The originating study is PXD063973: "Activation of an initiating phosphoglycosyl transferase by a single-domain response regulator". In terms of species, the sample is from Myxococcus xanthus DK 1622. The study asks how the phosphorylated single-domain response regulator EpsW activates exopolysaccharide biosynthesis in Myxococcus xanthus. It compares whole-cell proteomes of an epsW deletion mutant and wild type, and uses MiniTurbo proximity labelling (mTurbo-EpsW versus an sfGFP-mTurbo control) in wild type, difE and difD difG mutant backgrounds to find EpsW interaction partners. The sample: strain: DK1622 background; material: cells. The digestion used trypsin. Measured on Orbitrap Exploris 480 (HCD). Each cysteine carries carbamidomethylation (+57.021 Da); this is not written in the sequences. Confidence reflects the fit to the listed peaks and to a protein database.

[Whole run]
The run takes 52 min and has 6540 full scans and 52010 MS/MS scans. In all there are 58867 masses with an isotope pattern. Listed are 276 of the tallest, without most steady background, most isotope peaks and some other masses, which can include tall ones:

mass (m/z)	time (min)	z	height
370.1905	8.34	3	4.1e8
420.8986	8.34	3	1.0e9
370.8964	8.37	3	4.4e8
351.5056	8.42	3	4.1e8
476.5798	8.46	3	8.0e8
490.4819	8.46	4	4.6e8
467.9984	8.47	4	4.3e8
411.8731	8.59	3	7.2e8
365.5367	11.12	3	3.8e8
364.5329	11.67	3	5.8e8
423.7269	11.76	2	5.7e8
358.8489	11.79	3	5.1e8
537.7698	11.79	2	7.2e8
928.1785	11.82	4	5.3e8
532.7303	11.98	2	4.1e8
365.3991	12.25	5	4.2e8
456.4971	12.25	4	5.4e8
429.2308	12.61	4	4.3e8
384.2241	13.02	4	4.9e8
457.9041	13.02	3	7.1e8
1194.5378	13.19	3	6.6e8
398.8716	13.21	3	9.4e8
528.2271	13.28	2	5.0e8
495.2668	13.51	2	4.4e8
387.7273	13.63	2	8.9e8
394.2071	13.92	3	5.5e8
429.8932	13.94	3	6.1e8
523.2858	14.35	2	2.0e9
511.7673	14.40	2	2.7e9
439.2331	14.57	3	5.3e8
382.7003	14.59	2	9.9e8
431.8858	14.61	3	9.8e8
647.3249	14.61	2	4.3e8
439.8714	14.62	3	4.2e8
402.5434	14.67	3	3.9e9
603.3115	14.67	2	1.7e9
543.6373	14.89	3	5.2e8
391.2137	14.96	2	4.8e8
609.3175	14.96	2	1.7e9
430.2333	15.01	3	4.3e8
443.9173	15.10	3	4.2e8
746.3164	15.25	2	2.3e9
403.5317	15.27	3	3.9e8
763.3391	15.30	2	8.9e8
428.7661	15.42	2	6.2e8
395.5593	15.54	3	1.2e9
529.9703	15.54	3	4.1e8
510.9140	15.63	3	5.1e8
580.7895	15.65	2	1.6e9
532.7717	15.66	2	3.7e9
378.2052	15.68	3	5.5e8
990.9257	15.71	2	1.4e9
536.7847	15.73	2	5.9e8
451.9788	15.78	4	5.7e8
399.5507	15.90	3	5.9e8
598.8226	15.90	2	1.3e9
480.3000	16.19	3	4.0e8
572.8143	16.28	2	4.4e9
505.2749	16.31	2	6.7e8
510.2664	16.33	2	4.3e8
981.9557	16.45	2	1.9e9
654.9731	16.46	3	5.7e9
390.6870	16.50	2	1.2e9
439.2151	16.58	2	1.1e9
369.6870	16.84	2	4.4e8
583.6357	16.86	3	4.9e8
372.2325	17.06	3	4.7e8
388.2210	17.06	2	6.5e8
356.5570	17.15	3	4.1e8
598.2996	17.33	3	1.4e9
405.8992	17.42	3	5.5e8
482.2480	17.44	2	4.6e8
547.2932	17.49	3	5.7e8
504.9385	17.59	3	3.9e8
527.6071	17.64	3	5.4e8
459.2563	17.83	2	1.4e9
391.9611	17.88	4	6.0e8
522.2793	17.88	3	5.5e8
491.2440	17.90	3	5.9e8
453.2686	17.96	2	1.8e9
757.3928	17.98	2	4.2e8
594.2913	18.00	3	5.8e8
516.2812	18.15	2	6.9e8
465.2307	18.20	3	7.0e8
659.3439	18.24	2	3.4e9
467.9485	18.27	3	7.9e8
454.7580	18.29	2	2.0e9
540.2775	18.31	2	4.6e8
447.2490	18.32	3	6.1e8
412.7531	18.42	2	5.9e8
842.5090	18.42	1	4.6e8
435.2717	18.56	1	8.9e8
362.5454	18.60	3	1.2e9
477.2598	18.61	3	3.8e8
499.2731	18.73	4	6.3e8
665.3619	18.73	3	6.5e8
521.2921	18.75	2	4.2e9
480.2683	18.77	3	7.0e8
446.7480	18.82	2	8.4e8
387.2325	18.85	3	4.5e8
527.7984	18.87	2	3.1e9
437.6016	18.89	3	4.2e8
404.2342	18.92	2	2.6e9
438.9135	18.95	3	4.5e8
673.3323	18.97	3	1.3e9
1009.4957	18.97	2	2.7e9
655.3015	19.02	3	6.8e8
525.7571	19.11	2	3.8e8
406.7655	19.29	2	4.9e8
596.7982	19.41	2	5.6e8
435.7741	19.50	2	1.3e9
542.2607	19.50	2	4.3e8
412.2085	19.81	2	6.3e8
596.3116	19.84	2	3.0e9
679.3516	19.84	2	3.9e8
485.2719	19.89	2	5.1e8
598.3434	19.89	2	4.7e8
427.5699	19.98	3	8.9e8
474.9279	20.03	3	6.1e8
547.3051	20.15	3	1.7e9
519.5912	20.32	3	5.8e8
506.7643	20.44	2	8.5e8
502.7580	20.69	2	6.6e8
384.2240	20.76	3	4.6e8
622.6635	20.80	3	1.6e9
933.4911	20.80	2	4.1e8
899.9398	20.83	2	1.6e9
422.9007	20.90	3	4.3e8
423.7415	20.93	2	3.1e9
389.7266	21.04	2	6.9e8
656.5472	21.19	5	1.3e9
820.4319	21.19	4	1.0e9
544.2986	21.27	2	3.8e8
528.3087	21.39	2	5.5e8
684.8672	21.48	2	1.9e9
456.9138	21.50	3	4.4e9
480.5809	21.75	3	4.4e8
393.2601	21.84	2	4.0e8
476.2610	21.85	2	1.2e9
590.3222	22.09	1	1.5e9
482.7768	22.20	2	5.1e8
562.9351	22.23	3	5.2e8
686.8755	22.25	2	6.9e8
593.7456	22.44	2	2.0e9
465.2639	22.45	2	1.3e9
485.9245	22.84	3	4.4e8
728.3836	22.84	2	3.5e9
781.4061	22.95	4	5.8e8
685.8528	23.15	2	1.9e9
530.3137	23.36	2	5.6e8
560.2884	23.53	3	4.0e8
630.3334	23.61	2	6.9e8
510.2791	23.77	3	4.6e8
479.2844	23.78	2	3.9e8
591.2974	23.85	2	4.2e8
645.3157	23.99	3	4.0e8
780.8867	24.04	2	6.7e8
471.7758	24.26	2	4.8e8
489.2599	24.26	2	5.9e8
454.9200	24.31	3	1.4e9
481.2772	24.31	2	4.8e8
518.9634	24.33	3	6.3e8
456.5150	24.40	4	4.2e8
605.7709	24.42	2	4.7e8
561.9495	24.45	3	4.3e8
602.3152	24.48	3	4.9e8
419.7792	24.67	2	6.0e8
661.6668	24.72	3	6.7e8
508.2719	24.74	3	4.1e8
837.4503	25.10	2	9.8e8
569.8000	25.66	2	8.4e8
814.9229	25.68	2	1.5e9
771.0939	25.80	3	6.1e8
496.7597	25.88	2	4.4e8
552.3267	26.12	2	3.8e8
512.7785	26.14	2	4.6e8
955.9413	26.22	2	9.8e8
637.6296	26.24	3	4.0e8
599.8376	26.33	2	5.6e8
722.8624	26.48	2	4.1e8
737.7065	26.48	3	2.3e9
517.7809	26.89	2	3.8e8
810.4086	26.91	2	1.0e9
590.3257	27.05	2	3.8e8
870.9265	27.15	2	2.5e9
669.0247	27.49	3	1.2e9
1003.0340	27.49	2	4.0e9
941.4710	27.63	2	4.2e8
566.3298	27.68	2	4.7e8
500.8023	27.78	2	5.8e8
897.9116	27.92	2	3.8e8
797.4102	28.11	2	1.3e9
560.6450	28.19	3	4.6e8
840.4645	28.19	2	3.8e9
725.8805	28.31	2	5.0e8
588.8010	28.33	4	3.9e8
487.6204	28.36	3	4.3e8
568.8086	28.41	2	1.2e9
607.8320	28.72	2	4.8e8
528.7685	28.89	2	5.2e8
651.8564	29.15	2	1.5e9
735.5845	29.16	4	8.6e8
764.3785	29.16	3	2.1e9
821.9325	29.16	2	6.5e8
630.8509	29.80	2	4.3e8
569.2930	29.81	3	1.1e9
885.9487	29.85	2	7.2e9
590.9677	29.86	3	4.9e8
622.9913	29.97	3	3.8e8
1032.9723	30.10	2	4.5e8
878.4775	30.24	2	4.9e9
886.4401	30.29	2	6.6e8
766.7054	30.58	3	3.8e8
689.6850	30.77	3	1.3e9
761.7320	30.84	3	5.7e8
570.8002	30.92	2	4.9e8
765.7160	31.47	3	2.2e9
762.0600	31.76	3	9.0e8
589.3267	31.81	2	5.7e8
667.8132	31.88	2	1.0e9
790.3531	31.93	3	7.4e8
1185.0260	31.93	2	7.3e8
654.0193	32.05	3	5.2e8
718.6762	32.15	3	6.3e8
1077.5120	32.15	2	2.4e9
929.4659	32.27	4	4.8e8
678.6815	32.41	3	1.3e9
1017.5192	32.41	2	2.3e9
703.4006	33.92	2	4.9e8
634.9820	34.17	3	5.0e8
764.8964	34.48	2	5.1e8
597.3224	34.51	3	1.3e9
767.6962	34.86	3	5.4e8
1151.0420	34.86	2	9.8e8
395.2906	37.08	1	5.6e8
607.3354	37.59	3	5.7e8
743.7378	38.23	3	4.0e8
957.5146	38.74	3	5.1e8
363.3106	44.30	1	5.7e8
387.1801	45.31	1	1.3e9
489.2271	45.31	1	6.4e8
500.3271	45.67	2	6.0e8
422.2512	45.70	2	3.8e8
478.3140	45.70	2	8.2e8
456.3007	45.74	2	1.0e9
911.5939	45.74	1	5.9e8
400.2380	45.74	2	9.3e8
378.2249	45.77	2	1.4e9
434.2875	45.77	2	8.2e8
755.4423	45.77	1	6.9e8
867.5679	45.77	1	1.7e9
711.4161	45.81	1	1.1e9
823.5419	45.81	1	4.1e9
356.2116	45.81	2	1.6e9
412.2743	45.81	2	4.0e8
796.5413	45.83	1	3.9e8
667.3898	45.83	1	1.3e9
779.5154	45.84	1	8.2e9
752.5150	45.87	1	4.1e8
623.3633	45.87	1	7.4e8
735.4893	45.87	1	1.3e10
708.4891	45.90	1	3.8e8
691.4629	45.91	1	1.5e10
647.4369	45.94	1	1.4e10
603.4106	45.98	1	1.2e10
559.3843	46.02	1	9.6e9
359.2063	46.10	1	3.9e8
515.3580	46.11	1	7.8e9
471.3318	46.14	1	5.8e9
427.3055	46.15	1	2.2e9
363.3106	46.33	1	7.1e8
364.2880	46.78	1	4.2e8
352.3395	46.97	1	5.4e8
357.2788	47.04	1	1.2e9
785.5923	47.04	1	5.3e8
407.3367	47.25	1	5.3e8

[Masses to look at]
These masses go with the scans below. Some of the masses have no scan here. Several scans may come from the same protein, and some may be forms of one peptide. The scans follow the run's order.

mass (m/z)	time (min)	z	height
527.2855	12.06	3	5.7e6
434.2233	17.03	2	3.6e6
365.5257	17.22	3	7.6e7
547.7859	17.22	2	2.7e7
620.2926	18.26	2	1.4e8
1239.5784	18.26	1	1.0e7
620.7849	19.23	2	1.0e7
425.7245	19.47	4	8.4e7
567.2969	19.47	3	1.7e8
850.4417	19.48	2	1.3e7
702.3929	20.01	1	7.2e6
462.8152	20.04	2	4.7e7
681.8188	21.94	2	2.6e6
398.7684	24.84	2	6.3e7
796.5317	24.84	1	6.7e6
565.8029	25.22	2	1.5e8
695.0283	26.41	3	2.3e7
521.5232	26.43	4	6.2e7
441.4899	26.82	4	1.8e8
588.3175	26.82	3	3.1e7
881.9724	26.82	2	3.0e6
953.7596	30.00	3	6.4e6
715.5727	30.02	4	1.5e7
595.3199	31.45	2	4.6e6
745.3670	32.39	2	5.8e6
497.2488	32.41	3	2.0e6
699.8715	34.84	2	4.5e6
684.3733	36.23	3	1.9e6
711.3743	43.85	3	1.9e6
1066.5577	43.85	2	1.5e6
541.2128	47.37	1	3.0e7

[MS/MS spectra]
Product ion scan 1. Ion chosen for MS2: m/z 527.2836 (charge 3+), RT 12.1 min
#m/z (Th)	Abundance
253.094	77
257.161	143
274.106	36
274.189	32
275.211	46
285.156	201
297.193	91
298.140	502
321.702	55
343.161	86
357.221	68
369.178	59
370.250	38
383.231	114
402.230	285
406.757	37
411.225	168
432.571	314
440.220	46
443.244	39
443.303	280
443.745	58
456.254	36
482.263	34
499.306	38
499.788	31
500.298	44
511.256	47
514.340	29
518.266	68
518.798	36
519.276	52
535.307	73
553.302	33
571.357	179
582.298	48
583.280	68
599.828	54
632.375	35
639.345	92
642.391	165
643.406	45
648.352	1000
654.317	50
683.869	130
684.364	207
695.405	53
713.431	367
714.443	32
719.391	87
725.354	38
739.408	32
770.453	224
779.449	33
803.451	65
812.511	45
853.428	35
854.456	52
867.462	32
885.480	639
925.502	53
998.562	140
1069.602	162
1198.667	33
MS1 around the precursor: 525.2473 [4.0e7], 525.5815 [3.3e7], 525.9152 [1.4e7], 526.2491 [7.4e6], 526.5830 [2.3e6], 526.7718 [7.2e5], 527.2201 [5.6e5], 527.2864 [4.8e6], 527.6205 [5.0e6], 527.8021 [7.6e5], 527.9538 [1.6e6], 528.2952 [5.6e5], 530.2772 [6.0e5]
Rank 1: AAAAPEAIN(deam)GAAGAPAKK, probability 99%
Source protein: Uncharacterized protein (MXAN_5512, Q1D118)
Identified fragments: 275.21 y2, 443.30 y4, 514.34 y5, 571.36 y6, 642.39 y7, 321.70 y7(2+), 713.43 y8, 357.22 y8(2+), 770.45 y9, 885.48 y10, 443.24 y10(2+), 998.56 y11, 499.79 y11(2+), 1069.60 y12, 535.31 y12(2+), 1198.67 y13, 599.83 y13(2+), 648.35 y14(2+), 683.87 y15(2+), 456.25 y15(3+), 719.39 y16(2+), 285.16 b4, 511.26 b6, 582.30 b7, 639.35 y14-H2O(2+), 257.16 a4, 297.19 int PAK, 298.14 int APE, 369.18 int AAPE, 411.23 int PEAI, 684.36 y15(2+) isotope

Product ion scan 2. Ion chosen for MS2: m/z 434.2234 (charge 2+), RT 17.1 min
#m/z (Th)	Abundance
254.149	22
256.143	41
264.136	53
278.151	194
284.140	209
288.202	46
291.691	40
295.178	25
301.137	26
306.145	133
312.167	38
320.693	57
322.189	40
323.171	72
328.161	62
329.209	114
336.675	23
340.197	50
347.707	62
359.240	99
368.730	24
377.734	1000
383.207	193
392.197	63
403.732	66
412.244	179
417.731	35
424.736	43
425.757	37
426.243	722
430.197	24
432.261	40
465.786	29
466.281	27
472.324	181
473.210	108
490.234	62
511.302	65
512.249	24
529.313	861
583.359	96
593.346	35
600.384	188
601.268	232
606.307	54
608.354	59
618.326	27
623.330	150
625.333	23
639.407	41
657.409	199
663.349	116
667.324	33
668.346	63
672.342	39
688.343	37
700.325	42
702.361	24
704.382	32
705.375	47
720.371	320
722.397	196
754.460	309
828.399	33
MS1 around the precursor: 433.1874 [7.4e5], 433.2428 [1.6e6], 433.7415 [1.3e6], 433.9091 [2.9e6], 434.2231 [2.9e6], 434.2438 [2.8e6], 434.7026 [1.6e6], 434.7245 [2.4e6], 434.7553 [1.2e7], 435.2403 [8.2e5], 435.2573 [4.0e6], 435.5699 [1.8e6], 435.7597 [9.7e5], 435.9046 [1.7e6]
Rank 1: FGGTINMK, probability 90%
Source protein: Uncharacterized protein (MXAN_5512, Q1D118)
Identified fragments: 278.15 y2, 392.20 y3, 663.35 y6, 720.37 y7, 323.17 y6-H2O(2+), 702.36 y7-H2O

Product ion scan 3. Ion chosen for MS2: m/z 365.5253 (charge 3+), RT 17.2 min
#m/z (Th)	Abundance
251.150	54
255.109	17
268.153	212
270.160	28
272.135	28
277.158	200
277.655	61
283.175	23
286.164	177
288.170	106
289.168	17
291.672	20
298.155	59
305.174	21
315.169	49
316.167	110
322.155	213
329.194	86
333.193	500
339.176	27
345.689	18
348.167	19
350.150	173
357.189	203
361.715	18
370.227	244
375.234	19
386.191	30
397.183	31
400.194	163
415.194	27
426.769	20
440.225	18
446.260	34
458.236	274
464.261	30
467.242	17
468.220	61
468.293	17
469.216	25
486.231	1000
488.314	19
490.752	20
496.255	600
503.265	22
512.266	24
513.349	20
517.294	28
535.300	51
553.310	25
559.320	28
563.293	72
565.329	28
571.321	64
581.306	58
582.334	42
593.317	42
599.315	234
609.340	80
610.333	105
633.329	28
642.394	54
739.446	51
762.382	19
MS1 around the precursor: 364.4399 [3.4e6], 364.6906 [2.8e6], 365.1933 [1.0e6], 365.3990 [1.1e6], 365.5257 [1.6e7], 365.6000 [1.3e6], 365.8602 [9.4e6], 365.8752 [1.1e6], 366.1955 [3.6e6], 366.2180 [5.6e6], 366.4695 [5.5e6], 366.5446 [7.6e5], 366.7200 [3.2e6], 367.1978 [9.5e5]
Rank 1: AREELYWK, probability 99%
Source protein: Acetyl-coenzyme A synthetase (acsA, Q1D984)
Identified fragments: 333.19 y2, 496.26 y3, 609.34 y4, 305.17 y4(2+), 512.27 y7(2+), 357.19 b3, 486.23 b4, 599.32 b5, 762.38 b6, 316.17 y2-NH3, 503.27 y7-H2O(2+), 339.18 b3-H2O, 468.22 b4-H2O, 581.31 b5-H2O, 329.19 a3, 458.24 a4, 571.32 a5, 322.16 int YW-CO, 350.15 int YW, 397.18 int REE-H2O, 415.19 int REE
Probably co-isolated: DRQPLIPERPIK (4+), giving 272.14 b2, 400.19 b3, 513.35 y4, 610.33 b5, 642.39 y5, 739.45 y6

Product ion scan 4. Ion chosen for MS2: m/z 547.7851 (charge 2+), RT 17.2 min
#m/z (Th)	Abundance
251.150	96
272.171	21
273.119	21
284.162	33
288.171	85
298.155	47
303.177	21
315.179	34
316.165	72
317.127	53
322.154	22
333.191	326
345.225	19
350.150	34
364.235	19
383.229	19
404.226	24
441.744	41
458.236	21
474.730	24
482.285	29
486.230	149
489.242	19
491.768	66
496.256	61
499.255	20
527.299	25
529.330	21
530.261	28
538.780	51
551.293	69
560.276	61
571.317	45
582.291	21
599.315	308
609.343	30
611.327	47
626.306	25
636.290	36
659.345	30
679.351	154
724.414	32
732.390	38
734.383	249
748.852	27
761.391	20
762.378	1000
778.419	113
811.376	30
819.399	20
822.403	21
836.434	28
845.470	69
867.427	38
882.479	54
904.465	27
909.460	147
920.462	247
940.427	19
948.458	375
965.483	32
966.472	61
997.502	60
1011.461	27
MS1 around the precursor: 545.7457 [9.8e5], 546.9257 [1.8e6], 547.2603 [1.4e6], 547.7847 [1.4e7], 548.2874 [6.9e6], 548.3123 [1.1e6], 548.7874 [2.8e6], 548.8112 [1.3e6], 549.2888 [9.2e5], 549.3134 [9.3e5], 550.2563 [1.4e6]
Same neutral mass as scan 3, in a different charge state and at about the same time. The peaks in common include scan 3's b4, b5, b6, y2, y3 and y4.
Rank 1: AREELYWK, probability 95%
Source protein: Acetyl-coenzyme A synthetase (acsA, Q1D984)
Identified fragments: 333.19 y2, 496.26 y3, 609.34 y4, 867.43 y6, 486.23 b4, 599.32 b5, 762.38 b6, 948.46 b7, 474.73 b7(2+), 315.18 y2-H2O, 316.17 y2-NH3, 582.29 b5-NH3, 458.24 a4, 571.32 a5, 734.38 a6, 920.46 a7, 538.78 precursor-H2O(2+), 322.15 int YW-CO, 350.15 int YW

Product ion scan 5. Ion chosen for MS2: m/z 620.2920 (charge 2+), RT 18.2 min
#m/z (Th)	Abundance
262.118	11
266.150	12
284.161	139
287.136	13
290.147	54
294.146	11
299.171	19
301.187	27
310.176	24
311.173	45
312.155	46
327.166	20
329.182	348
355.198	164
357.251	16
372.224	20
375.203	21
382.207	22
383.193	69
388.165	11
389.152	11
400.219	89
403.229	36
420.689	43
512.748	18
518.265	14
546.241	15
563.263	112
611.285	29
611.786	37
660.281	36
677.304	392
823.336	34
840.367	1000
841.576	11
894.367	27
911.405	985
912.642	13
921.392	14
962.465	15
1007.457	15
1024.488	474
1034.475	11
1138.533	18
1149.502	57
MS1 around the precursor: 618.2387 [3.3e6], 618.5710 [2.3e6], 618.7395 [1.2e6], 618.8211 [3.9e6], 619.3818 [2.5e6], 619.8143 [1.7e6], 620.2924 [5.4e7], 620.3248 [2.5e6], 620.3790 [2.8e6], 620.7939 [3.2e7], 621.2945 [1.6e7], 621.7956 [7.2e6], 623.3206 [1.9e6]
Rank 1: TNLAYNCLDR, probability 99%
Source protein: Acetyl-coenzyme A synthetase (acsA, Q1D984)
Identified fragments: 290.15 y2, 403.23 y3, 563.26 y4, 677.30 y5, 840.37 y6, 420.69 y6(2+), 911.41 y7, 1024.49 y8, 512.75 y8(2+), 1138.53 y9, 329.18 b3, 400.22 b4, 660.28 y5-NH3, 823.34 y6-NH3, 1007.46 y8-NH3, 311.17 b3-H2O, 312.16 b3-NH3, 382.21 b4-H2O, 383.19 b4-NH3, 301.19 a3, 372.22 a4, 611.29 precursor-H2O(2+), 611.79 precursor-NH3(2+), 299.17 int NLA, 388.17 int NCL, 389.15 int CLD

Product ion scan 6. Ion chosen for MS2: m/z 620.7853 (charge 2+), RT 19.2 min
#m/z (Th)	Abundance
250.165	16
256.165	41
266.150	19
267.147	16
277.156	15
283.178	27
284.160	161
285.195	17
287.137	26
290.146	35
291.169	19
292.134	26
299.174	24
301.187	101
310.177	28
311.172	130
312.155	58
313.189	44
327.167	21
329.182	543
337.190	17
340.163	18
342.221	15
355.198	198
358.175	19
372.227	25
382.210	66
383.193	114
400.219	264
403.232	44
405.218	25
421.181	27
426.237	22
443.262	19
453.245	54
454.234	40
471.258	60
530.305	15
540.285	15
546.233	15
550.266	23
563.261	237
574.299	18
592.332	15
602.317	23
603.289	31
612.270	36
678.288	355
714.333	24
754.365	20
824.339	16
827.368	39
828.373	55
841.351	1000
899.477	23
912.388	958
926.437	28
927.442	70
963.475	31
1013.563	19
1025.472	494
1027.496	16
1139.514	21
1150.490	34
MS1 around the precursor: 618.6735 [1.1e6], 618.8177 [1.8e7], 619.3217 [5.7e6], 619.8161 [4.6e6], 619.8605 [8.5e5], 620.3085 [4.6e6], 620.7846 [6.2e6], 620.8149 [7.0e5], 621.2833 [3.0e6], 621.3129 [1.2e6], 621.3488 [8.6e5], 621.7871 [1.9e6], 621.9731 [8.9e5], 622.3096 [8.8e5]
Against scan 5, the neutral mass is about 0.99 Da heavier. Shared peaks include that scan's b3, b4, y2, y3 and y4. Shifted by that mass, divided by the ion's charge: scan 5's y5 to 678.29, y6 to 841.35, y6(2+) to 421.18, y7 to 912.39, y8 to 1025.47.
Rank 1: TNLAYN(deam)CLDR, probability 99%
Source protein: Acetyl-coenzyme A synthetase (acsA, Q1D984)
Identified fragments: 290.15 y2, 403.23 y3, 563.26 y4, 678.29 y5, 841.35 y6, 421.18 y6(2+), 912.39 y7, 1025.47 y8, 1139.51 y9, 329.18 b3, 400.22 b4, 546.23 y4-NH3, 311.17 b3-H2O, 312.16 b3-NH3, 382.21 b4-H2O, 383.19 b4-NH3, 301.19 a3, 372.23 a4, 612.27 precursor-NH3(2+), 299.17 int NLA

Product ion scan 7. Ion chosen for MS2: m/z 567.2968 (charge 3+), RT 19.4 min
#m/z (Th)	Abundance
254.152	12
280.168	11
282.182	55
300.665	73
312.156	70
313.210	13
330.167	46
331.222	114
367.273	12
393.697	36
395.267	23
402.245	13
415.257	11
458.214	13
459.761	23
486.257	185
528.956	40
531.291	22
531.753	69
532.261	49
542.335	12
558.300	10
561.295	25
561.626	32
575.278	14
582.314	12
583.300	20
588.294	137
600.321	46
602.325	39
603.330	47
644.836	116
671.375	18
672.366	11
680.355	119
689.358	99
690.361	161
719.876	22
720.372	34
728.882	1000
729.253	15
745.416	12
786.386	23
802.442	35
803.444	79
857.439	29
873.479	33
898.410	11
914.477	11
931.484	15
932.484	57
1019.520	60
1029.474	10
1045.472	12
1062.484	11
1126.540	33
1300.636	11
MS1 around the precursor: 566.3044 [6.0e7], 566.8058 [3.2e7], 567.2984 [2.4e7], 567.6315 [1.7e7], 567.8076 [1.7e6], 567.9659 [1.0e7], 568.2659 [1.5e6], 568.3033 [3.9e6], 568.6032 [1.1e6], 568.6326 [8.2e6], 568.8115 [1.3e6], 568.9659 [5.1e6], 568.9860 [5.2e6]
Rank 1: DKPAILFEGEPGDRR, probability 99%
Source protein: Acetyl-coenzyme A synthetase (acsA, Q1D984)
Identified fragments: 331.22 y2, 600.32 y5, 300.67 y5(2+), 786.39 y7, 393.70 y7(2+), 458.21 y8(2+), 531.75 y9(2+), 588.29 y10(2+), 644.84 y11(2+), 680.36 y12(2+), 728.88 y13(2+), 486.26 y13(3+), 528.96 y14(3+), 313.21 y2-H2O, 582.31 y5-H2O, 583.30 y5-NH3, 898.41 y8-NH3, 1045.47 y9-NH3, 719.88 y13-H2O(2+), 720.37 y13-NH3(2+), 254.15 b5-H2O(2+), 561.30 precursor-H2O(3+), 561.63 precursor-NH3(3+), 282.18 int PAI, 395.27 int PAIL, 542.34 int PAILF, 671.38 int PAILFE
Probably co-isolated: LSELSAENLR (2+), giving 330.17 b3, 402.25 y3, 531.29 y4, 602.33 y5, 689.36 y6, 802.44 y7, 931.48 y8

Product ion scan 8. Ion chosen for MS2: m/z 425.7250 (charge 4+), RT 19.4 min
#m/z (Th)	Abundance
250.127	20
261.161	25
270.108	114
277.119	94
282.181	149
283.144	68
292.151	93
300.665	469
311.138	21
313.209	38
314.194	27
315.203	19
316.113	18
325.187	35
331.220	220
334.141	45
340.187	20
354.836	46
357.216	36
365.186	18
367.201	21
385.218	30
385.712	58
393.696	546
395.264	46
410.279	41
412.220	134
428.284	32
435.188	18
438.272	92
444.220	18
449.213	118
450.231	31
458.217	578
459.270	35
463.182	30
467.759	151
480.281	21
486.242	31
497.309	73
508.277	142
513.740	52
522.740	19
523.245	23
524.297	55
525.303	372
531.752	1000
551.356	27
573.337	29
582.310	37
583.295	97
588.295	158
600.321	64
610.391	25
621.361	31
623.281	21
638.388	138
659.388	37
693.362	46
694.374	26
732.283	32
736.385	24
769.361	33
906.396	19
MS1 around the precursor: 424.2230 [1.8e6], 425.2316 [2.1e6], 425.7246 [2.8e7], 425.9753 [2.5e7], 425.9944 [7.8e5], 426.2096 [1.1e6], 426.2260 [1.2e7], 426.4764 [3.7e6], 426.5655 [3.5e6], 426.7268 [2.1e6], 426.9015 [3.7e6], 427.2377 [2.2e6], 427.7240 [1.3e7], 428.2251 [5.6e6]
The same neutral mass as scan 7, in a different charge state and at about the same time. Recurring here: that scan's y2, y5, y5(2+), y7(2+), y8(2+), y9(2+) and y10(2+).
Rank 1: DKPAILFEGEPGDRR, probability 99%
Source protein: Acetyl-coenzyme A synthetase (acsA, Q1D984)
Identified fragments: 331.22 y2, 600.32 y5, 300.67 y5(2+), 365.19 y6(2+), 393.70 y7(2+), 458.22 y8(2+), 531.75 y9(2+), 354.84 y9(3+), 588.30 y10(2+), 412.22 b4, 525.30 b5, 638.39 b6, 313.21 y2-H2O, 314.19 y2-NH3, 486.24 y4-NH3, 582.31 y5-H2O, 583.30 y5-NH3, 292.15 y5-NH3(2+), 769.36 y7-NH3, 449.21 y8-H2O(2+), 508.28 b5-NH3, 621.36 b6-NH3, 497.31 a5, 610.39 a6, 261.16 int LF, 270.11 int PGD, 277.12 int FE, 282.18 int PAI, 316.11 int EGE, 334.14 int FEG, 395.26 int PAIL, 410.28 int KPAI, 463.18 int FEGE

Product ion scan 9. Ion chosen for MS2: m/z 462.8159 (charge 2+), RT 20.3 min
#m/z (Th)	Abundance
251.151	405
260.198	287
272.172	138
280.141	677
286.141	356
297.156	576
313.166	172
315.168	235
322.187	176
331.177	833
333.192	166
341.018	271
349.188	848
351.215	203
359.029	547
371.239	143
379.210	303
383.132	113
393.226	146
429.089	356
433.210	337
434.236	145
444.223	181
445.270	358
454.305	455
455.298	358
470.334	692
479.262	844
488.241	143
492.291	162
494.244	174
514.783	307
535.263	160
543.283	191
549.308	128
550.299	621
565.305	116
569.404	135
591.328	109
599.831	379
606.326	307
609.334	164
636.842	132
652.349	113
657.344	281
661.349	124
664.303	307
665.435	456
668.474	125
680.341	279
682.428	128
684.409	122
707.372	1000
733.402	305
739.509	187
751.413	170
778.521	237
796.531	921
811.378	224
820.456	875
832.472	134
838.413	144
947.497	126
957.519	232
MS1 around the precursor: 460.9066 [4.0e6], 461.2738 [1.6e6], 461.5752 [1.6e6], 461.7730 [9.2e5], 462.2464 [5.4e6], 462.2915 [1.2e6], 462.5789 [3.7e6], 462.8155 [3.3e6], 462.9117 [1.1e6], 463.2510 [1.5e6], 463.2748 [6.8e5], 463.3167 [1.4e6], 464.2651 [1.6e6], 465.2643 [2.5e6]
Rank 1: KGAVVPLLK, probability 99%
Source protein: Acetyl-coenzyme A synthetase (acsA, Q1D984)
Identified fragments: 260.20 y2, 470.33 y4, 569.40 y5, 668.47 y6, 739.51 y7, 796.53 y8, 455.30 b5, 665.44 b7, 778.52 b8, 454.31 precursor-NH3(2+)

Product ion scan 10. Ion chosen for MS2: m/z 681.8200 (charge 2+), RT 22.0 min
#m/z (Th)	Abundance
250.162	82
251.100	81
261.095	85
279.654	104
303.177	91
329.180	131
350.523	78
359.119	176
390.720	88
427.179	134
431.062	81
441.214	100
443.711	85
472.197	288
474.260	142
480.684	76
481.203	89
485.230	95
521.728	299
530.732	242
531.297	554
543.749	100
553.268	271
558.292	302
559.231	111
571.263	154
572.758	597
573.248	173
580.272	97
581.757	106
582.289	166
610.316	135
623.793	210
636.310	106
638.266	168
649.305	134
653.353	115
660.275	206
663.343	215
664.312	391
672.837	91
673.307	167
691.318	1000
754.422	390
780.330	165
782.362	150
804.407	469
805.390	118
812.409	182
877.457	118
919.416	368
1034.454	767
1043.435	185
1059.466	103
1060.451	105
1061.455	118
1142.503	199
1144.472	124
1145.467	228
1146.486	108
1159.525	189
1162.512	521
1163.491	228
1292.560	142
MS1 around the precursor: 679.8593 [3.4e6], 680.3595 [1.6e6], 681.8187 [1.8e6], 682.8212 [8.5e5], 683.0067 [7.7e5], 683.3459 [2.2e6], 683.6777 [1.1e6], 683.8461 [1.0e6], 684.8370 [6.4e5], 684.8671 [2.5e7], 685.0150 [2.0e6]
Rank 1: SLQDDICGGLER, probability 99%
Source protein: coproporphyrinogen oxidase (hemF, Q1CXJ4)
Identified fragments: 474.26 y4, 531.30 y5, 691.32 y6, 804.41 y7, 919.42 y8, 1034.45 y9, 1162.51 y10, 581.76 y10(2+), 329.18 b3, 559.23 b5, 1059.47 b10, 1145.47 y10-NH3, 572.76 y10-H2O(2+), 573.25 y10-NH3(2+), 427.18 b4-NH3, 673.31 precursor-NH3(2+), 359.12 int QDD

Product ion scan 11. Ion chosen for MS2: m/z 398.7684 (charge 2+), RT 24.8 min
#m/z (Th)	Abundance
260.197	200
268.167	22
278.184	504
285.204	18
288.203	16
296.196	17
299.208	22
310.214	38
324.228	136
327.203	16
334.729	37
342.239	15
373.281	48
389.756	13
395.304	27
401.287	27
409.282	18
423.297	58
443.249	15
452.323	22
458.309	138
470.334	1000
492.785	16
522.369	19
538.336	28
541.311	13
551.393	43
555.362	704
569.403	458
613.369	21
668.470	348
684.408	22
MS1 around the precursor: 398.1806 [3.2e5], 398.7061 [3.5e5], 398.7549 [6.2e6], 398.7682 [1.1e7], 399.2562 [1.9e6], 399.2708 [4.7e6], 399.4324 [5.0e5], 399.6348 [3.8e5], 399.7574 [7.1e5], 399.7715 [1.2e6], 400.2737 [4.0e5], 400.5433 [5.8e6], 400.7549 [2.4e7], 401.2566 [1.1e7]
Relative to scan 9, this peptide measures about 128.10 Da lighter. Recurring here: that scan's y2, y4, y5 and y6. Moved by the same mass: that scan's b5 to 327.20 (b4 here).
Rank 1: GAVVPLLK, probability 99%
Source protein: Acetyl-coenzyme A synthetase (acsA, Q1D984)
Identified fragments: 260.20 y2, 373.28 y3, 470.33 y4, 569.40 y5, 285.20 y5(2+), 668.47 y6, 327.20 b4, 452.32 y4-H2O, 299.21 a4, 296.20 int VVP, 310.21 int VPL, 324.23 int PLL, 409.28 int VVPL, 423.30 int VPLL

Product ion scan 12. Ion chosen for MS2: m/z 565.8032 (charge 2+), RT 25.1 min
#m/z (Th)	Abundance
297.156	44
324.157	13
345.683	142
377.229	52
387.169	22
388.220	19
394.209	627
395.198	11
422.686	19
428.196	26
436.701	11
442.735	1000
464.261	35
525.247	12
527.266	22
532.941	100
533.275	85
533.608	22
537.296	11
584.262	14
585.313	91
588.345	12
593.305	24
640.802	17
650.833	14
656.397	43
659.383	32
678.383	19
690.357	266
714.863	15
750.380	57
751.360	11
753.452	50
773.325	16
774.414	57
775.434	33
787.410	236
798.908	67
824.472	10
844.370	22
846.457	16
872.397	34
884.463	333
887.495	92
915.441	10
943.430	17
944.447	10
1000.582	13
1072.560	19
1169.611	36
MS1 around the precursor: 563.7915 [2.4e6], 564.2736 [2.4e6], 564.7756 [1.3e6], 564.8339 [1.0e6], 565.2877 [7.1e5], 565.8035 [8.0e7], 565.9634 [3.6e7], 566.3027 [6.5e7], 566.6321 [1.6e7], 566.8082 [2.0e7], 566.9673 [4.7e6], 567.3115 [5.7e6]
Rank 1: VFPPPEAFAR, probability 99%
Source protein: Acetyl-coenzyme A synthetase (acsA, Q1D984)
Identified fragments: 464.26 y4, 593.31 y5, 297.16 y5(2+), 690.36 y6, 345.68 y6(2+), 787.41 y7, 394.21 y7(2+), 884.46 y8, 442.74 y8(2+), 324.16 int PPE

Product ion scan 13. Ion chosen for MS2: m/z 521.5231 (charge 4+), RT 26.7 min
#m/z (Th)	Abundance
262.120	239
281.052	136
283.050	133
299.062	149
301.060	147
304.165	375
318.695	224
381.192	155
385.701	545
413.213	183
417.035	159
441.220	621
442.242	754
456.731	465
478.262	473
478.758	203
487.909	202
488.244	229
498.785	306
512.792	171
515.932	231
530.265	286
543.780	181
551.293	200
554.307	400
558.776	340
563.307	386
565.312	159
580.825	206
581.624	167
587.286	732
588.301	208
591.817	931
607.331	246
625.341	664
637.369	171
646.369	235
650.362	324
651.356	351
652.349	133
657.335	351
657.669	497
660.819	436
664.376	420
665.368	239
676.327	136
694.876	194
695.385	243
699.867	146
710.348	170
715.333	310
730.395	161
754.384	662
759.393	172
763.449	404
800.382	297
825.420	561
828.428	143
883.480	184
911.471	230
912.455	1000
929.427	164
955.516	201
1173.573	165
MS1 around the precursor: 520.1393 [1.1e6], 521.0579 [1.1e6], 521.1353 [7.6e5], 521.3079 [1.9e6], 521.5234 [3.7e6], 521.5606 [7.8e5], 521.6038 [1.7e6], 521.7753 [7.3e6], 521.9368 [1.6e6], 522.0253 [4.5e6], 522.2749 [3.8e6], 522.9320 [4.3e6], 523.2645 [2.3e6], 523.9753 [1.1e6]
Rank 1: IGAVHSVVFGGFSAEALHER, probability 99%
Source protein: Acetyl-coenzyme A synthetase (acsA, Q1D984)
Identified fragments: 304.17 y2, 441.22 y3, 554.31 y4, 625.34 y5, 754.38 y6, 825.42 y7, 413.21 y7(2+), 912.46 y8, 456.73 y8(2+), 530.27 y9(2+), 558.78 y10(2+), 1173.57 y11, 587.29 y11(2+), 660.82 y12(2+), 710.35 y13(2+), 581.62 y16(3+), 657.34 y19(3+), 565.31 b6, 664.38 b7, 763.45 b8, 607.33 y5-H2O, 646.37 b7-H2O, 262.12 int FGG, 657.67 y19(3+) isotope

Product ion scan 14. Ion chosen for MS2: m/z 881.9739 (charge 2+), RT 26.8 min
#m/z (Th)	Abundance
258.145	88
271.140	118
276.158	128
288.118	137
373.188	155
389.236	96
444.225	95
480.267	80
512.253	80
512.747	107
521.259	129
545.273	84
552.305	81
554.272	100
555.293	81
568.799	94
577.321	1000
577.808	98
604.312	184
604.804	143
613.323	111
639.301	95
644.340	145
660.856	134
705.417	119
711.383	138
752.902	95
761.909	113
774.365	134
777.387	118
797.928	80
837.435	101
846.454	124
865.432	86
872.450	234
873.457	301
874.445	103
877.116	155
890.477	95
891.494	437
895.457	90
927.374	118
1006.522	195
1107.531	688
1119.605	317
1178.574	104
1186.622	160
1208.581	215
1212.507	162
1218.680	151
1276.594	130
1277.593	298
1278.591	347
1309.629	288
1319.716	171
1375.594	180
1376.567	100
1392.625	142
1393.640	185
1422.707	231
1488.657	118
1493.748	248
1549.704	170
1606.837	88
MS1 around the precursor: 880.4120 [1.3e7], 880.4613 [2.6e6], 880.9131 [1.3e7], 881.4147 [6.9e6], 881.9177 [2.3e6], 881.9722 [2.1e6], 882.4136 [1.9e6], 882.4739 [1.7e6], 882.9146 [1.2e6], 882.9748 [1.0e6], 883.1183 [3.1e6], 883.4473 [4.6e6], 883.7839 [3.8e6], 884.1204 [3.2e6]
Rank 1: APFQTVLDWKPPHAR, probability 99%
Source protein: Acetyl-coenzyme A synthetase (acsA, Q1D984)
Identified fragments: 480.27 y4, 577.32 y5, 705.42 y6, 891.49 y7, 1006.52 y8, 1119.61 y9, 1218.68 y10, 1319.72 y11, 797.93 y13(2+), 846.45 y14(2+), 444.23 b4, 545.27 b5, 644.34 b6, 872.45 b8, 1186.62 b10, 873.46 precursor-NH3(2+), 373.19 int PFQ

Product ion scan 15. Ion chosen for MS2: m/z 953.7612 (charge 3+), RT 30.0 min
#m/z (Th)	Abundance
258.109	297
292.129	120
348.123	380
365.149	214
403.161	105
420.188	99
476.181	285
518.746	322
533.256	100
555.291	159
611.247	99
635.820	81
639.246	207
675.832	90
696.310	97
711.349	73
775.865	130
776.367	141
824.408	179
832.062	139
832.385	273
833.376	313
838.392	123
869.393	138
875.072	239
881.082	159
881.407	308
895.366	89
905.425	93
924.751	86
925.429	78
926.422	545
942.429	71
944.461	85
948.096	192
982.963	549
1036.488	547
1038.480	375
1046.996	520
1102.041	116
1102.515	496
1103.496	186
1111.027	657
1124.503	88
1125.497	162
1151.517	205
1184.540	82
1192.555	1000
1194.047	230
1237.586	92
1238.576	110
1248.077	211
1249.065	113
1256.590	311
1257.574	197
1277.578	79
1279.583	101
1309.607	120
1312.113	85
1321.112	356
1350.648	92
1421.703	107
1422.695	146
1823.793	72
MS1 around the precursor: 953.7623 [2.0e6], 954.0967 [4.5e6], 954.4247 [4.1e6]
Rank 1: SMEQYQQLWDEAAKDPDKYWGDR, probability 99%
Source protein: Acetyl-coenzyme A synthetase (acsA, Q1D984)
Identified fragments: 533.26 y4, 696.31 y5, 824.41 y6, 1036.49 y8, 518.75 y8(2+), 1151.52 y9, 1350.65 y11, 675.83 y11(2+), 1421.70 y12, 711.35 y12(2+), 775.87 y13(2+), 833.38 y14(2+), 926.42 y15(2+), 982.96 y16(2+), 1047.00 y17(2+), 1111.03 y18(2+), 1192.56 y19(2+), 1256.59 y20(2+), 1321.11 y21(2+), 924.75 y22(3+), 348.12 b3, 476.18 b4, 639.25 b5, 895.37 b7, 1823.79 b15, 1038.48 y17-NH3(2+), 1102.52 y18-NH3(2+), 1312.11 y21-H2O(2+), 1248.08 b20-H2O(2+), 611.25 a5, 948.10 precursor-NH3(3+), 258.11 int EQ, 292.13 int QY, 420.19 int QYQ, 776.37 y13(2+) isotope, 1422.70 y12 isotope

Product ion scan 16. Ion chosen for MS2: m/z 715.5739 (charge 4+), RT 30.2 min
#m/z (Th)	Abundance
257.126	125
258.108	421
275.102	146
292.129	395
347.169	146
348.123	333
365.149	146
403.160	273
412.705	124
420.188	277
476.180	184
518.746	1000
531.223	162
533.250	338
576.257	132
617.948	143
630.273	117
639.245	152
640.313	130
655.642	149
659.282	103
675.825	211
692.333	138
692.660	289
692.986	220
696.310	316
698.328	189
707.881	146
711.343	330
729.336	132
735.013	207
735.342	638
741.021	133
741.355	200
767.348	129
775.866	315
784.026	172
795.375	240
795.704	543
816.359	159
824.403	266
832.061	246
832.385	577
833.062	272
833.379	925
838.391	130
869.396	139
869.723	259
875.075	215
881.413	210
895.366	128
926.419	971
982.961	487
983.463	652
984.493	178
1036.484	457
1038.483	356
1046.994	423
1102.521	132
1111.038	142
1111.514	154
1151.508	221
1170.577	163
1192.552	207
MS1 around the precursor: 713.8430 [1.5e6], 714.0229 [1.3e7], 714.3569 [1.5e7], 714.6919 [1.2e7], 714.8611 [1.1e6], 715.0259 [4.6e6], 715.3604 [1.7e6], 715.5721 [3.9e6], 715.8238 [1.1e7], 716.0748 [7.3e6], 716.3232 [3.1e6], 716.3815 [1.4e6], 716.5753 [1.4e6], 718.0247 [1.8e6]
The same neutral mass as scan 15, in a different charge state and at about the same time. The peaks in common include scan 15's y11(2+), y12(2+), y13(2+), y14(2+), y15(2+), y16(2+), y17(2+) and y19(2+).
Rank 1: SMEQYQQLWDEAAKDPDKYWGDR, probability 99%
Source protein: Acetyl-coenzyme A synthetase (acsA, Q1D984)
Identified fragments: 347.17 y3, 533.25 y4, 696.31 y5, 824.40 y6, 412.71 y6(2+), 1036.48 y8, 518.75 y8(2+), 1151.51 y9, 576.26 y9(2+), 640.31 y10(2+), 675.83 y11(2+), 711.34 y12(2+), 775.87 y13(2+), 833.38 y14(2+), 926.42 y15(2+), 617.95 y15(3+), 982.96 y16(2+), 655.64 y16(3+), 1046.99 y17(2+), 698.33 y17(3+), 741.02 y18(3+), 1192.55 y19(2+), 795.38 y19(3+), 348.12 b3, 476.18 b4, 639.25 b5, 895.37 b7, 767.35 y13-NH3(2+), 1038.48 y17-NH3(2+), 1102.52 y18-NH3(2+), 257.13 int QQ, 258.11 int EQ, 292.13 int QY, 420.19 int QYQ, 741.36 y18(3+) isotope, 795.70 y19(3+) isotope, 983.46 y16(2+) isotope

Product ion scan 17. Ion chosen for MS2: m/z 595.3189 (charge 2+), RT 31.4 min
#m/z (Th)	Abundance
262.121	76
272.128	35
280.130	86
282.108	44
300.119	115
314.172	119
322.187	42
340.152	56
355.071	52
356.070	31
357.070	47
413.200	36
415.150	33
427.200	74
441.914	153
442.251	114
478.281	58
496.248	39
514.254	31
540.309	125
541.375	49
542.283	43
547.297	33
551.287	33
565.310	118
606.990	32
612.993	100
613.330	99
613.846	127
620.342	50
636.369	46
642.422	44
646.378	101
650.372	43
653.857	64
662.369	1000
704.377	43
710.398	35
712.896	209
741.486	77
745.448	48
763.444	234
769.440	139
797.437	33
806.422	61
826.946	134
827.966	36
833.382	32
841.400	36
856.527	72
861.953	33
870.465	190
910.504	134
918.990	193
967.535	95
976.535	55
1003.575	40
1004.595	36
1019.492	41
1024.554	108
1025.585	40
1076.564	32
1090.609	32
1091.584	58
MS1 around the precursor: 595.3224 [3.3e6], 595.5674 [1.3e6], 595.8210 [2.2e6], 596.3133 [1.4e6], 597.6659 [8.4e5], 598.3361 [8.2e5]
Relative to scan 13, this peptide measures about 893.44 Da lighter. Recurring here: that scan's b6 and b8. Shifted by that mass: that scan's y11 to 280.13 (y3 here).
Rank 1: IGAVHSVVFGGF, probability 99%
Source protein: Acetyl-coenzyme A synthetase (acsA, Q1D984)
Identified fragments: 280.13 y3, 427.20 y4, 1076.56 y11, 478.28 b5, 565.31 b6, 763.44 b8, 910.50 b9, 967.54 b10, 1024.55 b11, 262.12 y3-H2O, 547.30 b6-H2O, 646.38 b7-H2O, 745.45 b8-H2O

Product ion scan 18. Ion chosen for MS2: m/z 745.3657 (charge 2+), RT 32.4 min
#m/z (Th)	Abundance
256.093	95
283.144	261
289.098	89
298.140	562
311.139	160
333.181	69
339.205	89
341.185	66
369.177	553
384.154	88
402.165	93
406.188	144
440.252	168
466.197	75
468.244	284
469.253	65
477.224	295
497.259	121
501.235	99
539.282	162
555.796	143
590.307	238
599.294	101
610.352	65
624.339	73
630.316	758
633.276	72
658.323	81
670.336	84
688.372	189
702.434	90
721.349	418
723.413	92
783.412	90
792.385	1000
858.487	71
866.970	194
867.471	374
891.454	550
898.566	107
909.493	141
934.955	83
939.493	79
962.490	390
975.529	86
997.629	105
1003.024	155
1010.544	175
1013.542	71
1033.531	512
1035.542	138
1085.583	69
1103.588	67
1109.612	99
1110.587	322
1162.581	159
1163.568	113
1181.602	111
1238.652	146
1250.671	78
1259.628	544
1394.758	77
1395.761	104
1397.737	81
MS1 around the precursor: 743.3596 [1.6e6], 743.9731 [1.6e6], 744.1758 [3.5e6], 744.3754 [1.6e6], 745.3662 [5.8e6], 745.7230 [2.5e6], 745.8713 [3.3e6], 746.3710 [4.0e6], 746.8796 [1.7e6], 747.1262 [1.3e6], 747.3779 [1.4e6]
Rank 1: MVPEAAVAMLACAR, probability 90%
Source protein: Acetyl-coenzyme A synthetase (acsA, Q1D984)
Identified fragments: 406.19 y3, 477.22 y4, 590.31 y5, 721.35 y6, 792.39 y7, 891.45 y8, 962.49 y9, 1033.53 y10, 1162.58 y11, 1259.63 y12, 630.32 y12(2+), 599.29 b6, 298.14 int PEA, 369.18 int PEAA, 468.24 int PEAAV, 539.28 int PEAAVA

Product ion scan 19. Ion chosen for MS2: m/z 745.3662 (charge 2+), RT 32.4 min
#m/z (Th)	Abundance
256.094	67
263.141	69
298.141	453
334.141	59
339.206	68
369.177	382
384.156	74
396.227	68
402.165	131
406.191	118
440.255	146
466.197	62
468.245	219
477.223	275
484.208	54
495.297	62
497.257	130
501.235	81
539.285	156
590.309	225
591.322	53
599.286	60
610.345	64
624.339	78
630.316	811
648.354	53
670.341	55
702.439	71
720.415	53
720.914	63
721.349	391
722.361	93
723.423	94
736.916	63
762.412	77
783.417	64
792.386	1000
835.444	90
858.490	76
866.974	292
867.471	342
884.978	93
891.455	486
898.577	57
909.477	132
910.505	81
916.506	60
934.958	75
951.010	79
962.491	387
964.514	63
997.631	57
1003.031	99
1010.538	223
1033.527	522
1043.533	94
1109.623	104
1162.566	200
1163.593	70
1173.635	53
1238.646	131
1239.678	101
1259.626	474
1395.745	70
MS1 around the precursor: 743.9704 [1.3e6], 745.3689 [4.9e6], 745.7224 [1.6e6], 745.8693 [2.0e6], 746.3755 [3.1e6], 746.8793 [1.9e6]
The same precursor as scan 18 and at about the same time. Recurring here: that scan's y6, y7, y8, y9, y10, y11, y12 and y12(2+).
Rank 1: MVPEAAVAMLACAR, probability 99%
Source protein: Acetyl-coenzyme A synthetase (acsA, Q1D984)
Identified fragments: 406.19 y3, 477.22 y4, 590.31 y5, 721.35 y6, 792.39 y7, 891.46 y8, 962.49 y9, 1033.53 y10, 1162.57 y11, 1259.63 y12, 630.32 y12(2+), 599.29 b6, 298.14 int PEA, 369.18 int PEAA, 468.25 int PEAAV, 539.29 int PEAAVA

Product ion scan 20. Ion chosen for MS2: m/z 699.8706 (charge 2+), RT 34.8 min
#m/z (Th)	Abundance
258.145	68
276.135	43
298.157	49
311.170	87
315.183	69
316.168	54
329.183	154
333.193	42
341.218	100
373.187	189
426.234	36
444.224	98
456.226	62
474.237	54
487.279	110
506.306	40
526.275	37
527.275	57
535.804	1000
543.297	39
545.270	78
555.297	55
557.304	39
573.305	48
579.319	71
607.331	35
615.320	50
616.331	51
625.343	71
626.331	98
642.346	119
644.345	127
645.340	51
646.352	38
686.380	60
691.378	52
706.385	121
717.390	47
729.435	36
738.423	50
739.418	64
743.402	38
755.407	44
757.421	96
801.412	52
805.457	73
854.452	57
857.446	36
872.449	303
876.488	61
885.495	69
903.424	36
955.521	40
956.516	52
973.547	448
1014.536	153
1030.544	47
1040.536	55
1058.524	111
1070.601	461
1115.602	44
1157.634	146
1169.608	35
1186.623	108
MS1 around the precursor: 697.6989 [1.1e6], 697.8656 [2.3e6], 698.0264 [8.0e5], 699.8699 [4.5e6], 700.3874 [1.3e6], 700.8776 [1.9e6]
Relative to scan 14, this peptide measures about 364.21 Da lighter. Shared peaks include scan 14's b4, b5, b6, b8 and b10. Moved by the same mass: that scan's y6 to 341.22 (y3 here), y9 to 755.41 (y6 here), y11 to 955.52 (y8 here).
Rank 1: APFQTVLDWKPP, probability 85% / another sequence or form, probability 15%
Source protein: Acetyl-coenzyme A synthetase (acsA, Q1D984)
Identified fragments: 341.22 y3, 755.41 y6, 955.52 y8, 316.17 b3, 444.22 b4, 545.27 b5, 644.35 b6, 757.42 b7, 872.45 b8, 1058.52 b9, 1186.62 b10, 642.35 b11(2+), 298.16 b3-H2O, 626.33 b6-H2O, 739.42 b7-H2O, 1169.61 b10-NH3, 311.17 int QTV-H2O, 329.18 int QTV, 373.19 int PFQ, 474.24 int PFQT, 573.31 int PFQTV

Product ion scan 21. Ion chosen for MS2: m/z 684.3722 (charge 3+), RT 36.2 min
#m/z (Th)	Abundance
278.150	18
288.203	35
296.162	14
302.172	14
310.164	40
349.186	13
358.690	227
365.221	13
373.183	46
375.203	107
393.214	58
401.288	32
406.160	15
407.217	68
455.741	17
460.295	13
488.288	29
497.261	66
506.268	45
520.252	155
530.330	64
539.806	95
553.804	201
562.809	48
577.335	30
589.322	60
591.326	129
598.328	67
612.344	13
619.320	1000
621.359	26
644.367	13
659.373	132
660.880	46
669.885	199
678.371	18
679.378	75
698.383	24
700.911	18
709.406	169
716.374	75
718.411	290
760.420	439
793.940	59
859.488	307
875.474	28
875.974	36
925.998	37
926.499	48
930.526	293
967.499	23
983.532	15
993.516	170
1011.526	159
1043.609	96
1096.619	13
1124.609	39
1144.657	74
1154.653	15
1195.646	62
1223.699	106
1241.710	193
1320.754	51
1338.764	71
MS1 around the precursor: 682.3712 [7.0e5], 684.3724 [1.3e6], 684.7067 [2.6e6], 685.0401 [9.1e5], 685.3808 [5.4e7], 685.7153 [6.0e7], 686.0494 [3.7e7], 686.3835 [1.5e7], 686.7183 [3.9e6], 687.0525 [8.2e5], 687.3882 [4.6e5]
Rank 1: SLTYGELSTEVNKLANALK, probability 90%
Source protein: Acetyl-coenzyme A synthetase (acsA, Q1D984)
Identified fragments: 644.37 y12(2+), 700.91 y13(2+), 793.94 y15(2+), 875.47 y16(2+), 926.00 y17(2+), 302.17 b3, 678.37 precursor-H2O(3+), 875.97 y16(2+) isotope, 926.50 y17(2+) isotope

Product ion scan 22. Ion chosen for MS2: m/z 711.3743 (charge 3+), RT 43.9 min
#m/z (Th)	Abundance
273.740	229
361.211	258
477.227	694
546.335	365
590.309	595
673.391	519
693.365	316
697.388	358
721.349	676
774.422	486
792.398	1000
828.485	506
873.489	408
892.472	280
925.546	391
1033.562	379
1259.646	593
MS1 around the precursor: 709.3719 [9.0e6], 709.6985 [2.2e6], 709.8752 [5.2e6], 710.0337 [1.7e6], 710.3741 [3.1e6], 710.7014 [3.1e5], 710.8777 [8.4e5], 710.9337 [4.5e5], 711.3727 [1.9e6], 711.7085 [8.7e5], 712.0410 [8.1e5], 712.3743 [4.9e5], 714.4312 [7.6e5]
Compared with scan 19, this peptide measures about 642.38 Da heavier. Shared peaks include scan 19's y4, y5, y6, y7 and y12.
Rank 1: VGIYLPMVPEAAVAMLACAR, probability 90%
Source protein: Acetyl-coenzyme A synthetase (acsA, Q1D984)
Identified fragments: 477.23 y4, 590.31 y5, 721.35 y6, 792.40 y7, 1259.65 y12, 546.34 b5, 774.42 b7, 873.49 b8

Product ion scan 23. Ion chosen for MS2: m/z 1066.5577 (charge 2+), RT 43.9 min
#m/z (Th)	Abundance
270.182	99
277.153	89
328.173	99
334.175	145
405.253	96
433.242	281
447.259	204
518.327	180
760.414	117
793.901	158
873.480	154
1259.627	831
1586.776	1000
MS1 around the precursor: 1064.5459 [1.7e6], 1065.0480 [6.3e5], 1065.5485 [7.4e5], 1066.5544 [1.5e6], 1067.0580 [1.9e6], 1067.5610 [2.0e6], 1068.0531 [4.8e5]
Rank 1: VGIYLPMVPEAAVAMLACAR, probability 60% / another sequence or form, probability 40%
Source protein: Acetyl-coenzyme A synthetase (acsA, Q1D984), if the peptide is right
Identified fragments: 1259.63 y12, 1586.78 y15, 793.90 y15(2+), 270.18 b3, 433.24 b4, 873.48 b8, 277.15 int IY, 334.18 int GIY, 447.26 int GIYL

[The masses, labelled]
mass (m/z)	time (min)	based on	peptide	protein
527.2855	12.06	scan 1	AAAAPEAIN(deam)GAAGAPAKK	Uncharacterized protein (Q1D118)
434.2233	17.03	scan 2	FGGTINMK	Uncharacterized protein (Q1D118)
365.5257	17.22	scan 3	AREELYWK	acsA
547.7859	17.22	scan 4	AREELYWK	acsA
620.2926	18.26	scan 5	TNLAYNCLDR	acsA
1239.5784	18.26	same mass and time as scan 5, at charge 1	TNLAYNCLDR	acsA
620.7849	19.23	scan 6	TNLAYN(deam)CLDR	acsA
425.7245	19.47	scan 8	DKPAILFEGEPGDRR	acsA
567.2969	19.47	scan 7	DKPAILFEGEPGDRR	acsA
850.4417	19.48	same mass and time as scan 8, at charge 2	DKPAILFEGEPGDRR	acsA
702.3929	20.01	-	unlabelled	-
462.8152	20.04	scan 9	KGAVVPLLK	acsA
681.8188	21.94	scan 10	SLQDDICGGLER	hemF
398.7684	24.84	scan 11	GAVVPLLK	acsA
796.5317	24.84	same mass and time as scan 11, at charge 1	GAVVPLLK	acsA
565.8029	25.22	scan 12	VFPPPEAFAR	acsA
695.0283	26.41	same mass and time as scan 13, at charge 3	IGAVHSVVFGGFSAEALHER	acsA
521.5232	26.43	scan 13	IGAVHSVVFGGFSAEALHER	acsA
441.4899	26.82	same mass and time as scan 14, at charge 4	APFQTVLDWKPPHAR	acsA
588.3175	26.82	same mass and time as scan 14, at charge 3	APFQTVLDWKPPHAR	acsA
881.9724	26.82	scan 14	APFQTVLDWKPPHAR	acsA
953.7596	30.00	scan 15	SMEQYQQLWDEAAKDPDKYWGDR	acsA
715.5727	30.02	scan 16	SMEQYQQLWDEAAKDPDKYWGDR	acsA
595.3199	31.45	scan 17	IGAVHSVVFGGF	acsA
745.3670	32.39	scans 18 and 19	MVPEAAVAMLACAR	acsA
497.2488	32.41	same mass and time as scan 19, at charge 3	MVPEAAVAMLACAR	acsA
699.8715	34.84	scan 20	APFQTVLDWKPP	acsA
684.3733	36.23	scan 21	SLTYGELSTEVNKLANALK	acsA
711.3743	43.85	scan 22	VGIYLPMVPEAAVAMLACAR	acsA
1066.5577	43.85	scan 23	VGIYLPMVPEAAVAMLACAR (uncertain)	acsA, if the peptide is right
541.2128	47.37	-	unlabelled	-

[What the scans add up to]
- Scans 1 and 2: 2 peptides of Uncharacterized protein (MXAN_5512, Q1D118). These scans cover residues 64-71 and 124-141 of its 196 residues.
- Scans 3, 4, 5, 6, 7, 8, 9, 11, 12, 13, 14, 15, 16, 17, 18, 19, 20, 21 and 22: 14 peptides of Acetyl-coenzyme A synthetase (acsA, Q1D984). These scans cover residues 24-33, 39-84, 91-100, 107-140, 150-189 and 207-215 of its 658 residues. Scan 23 may belong here too.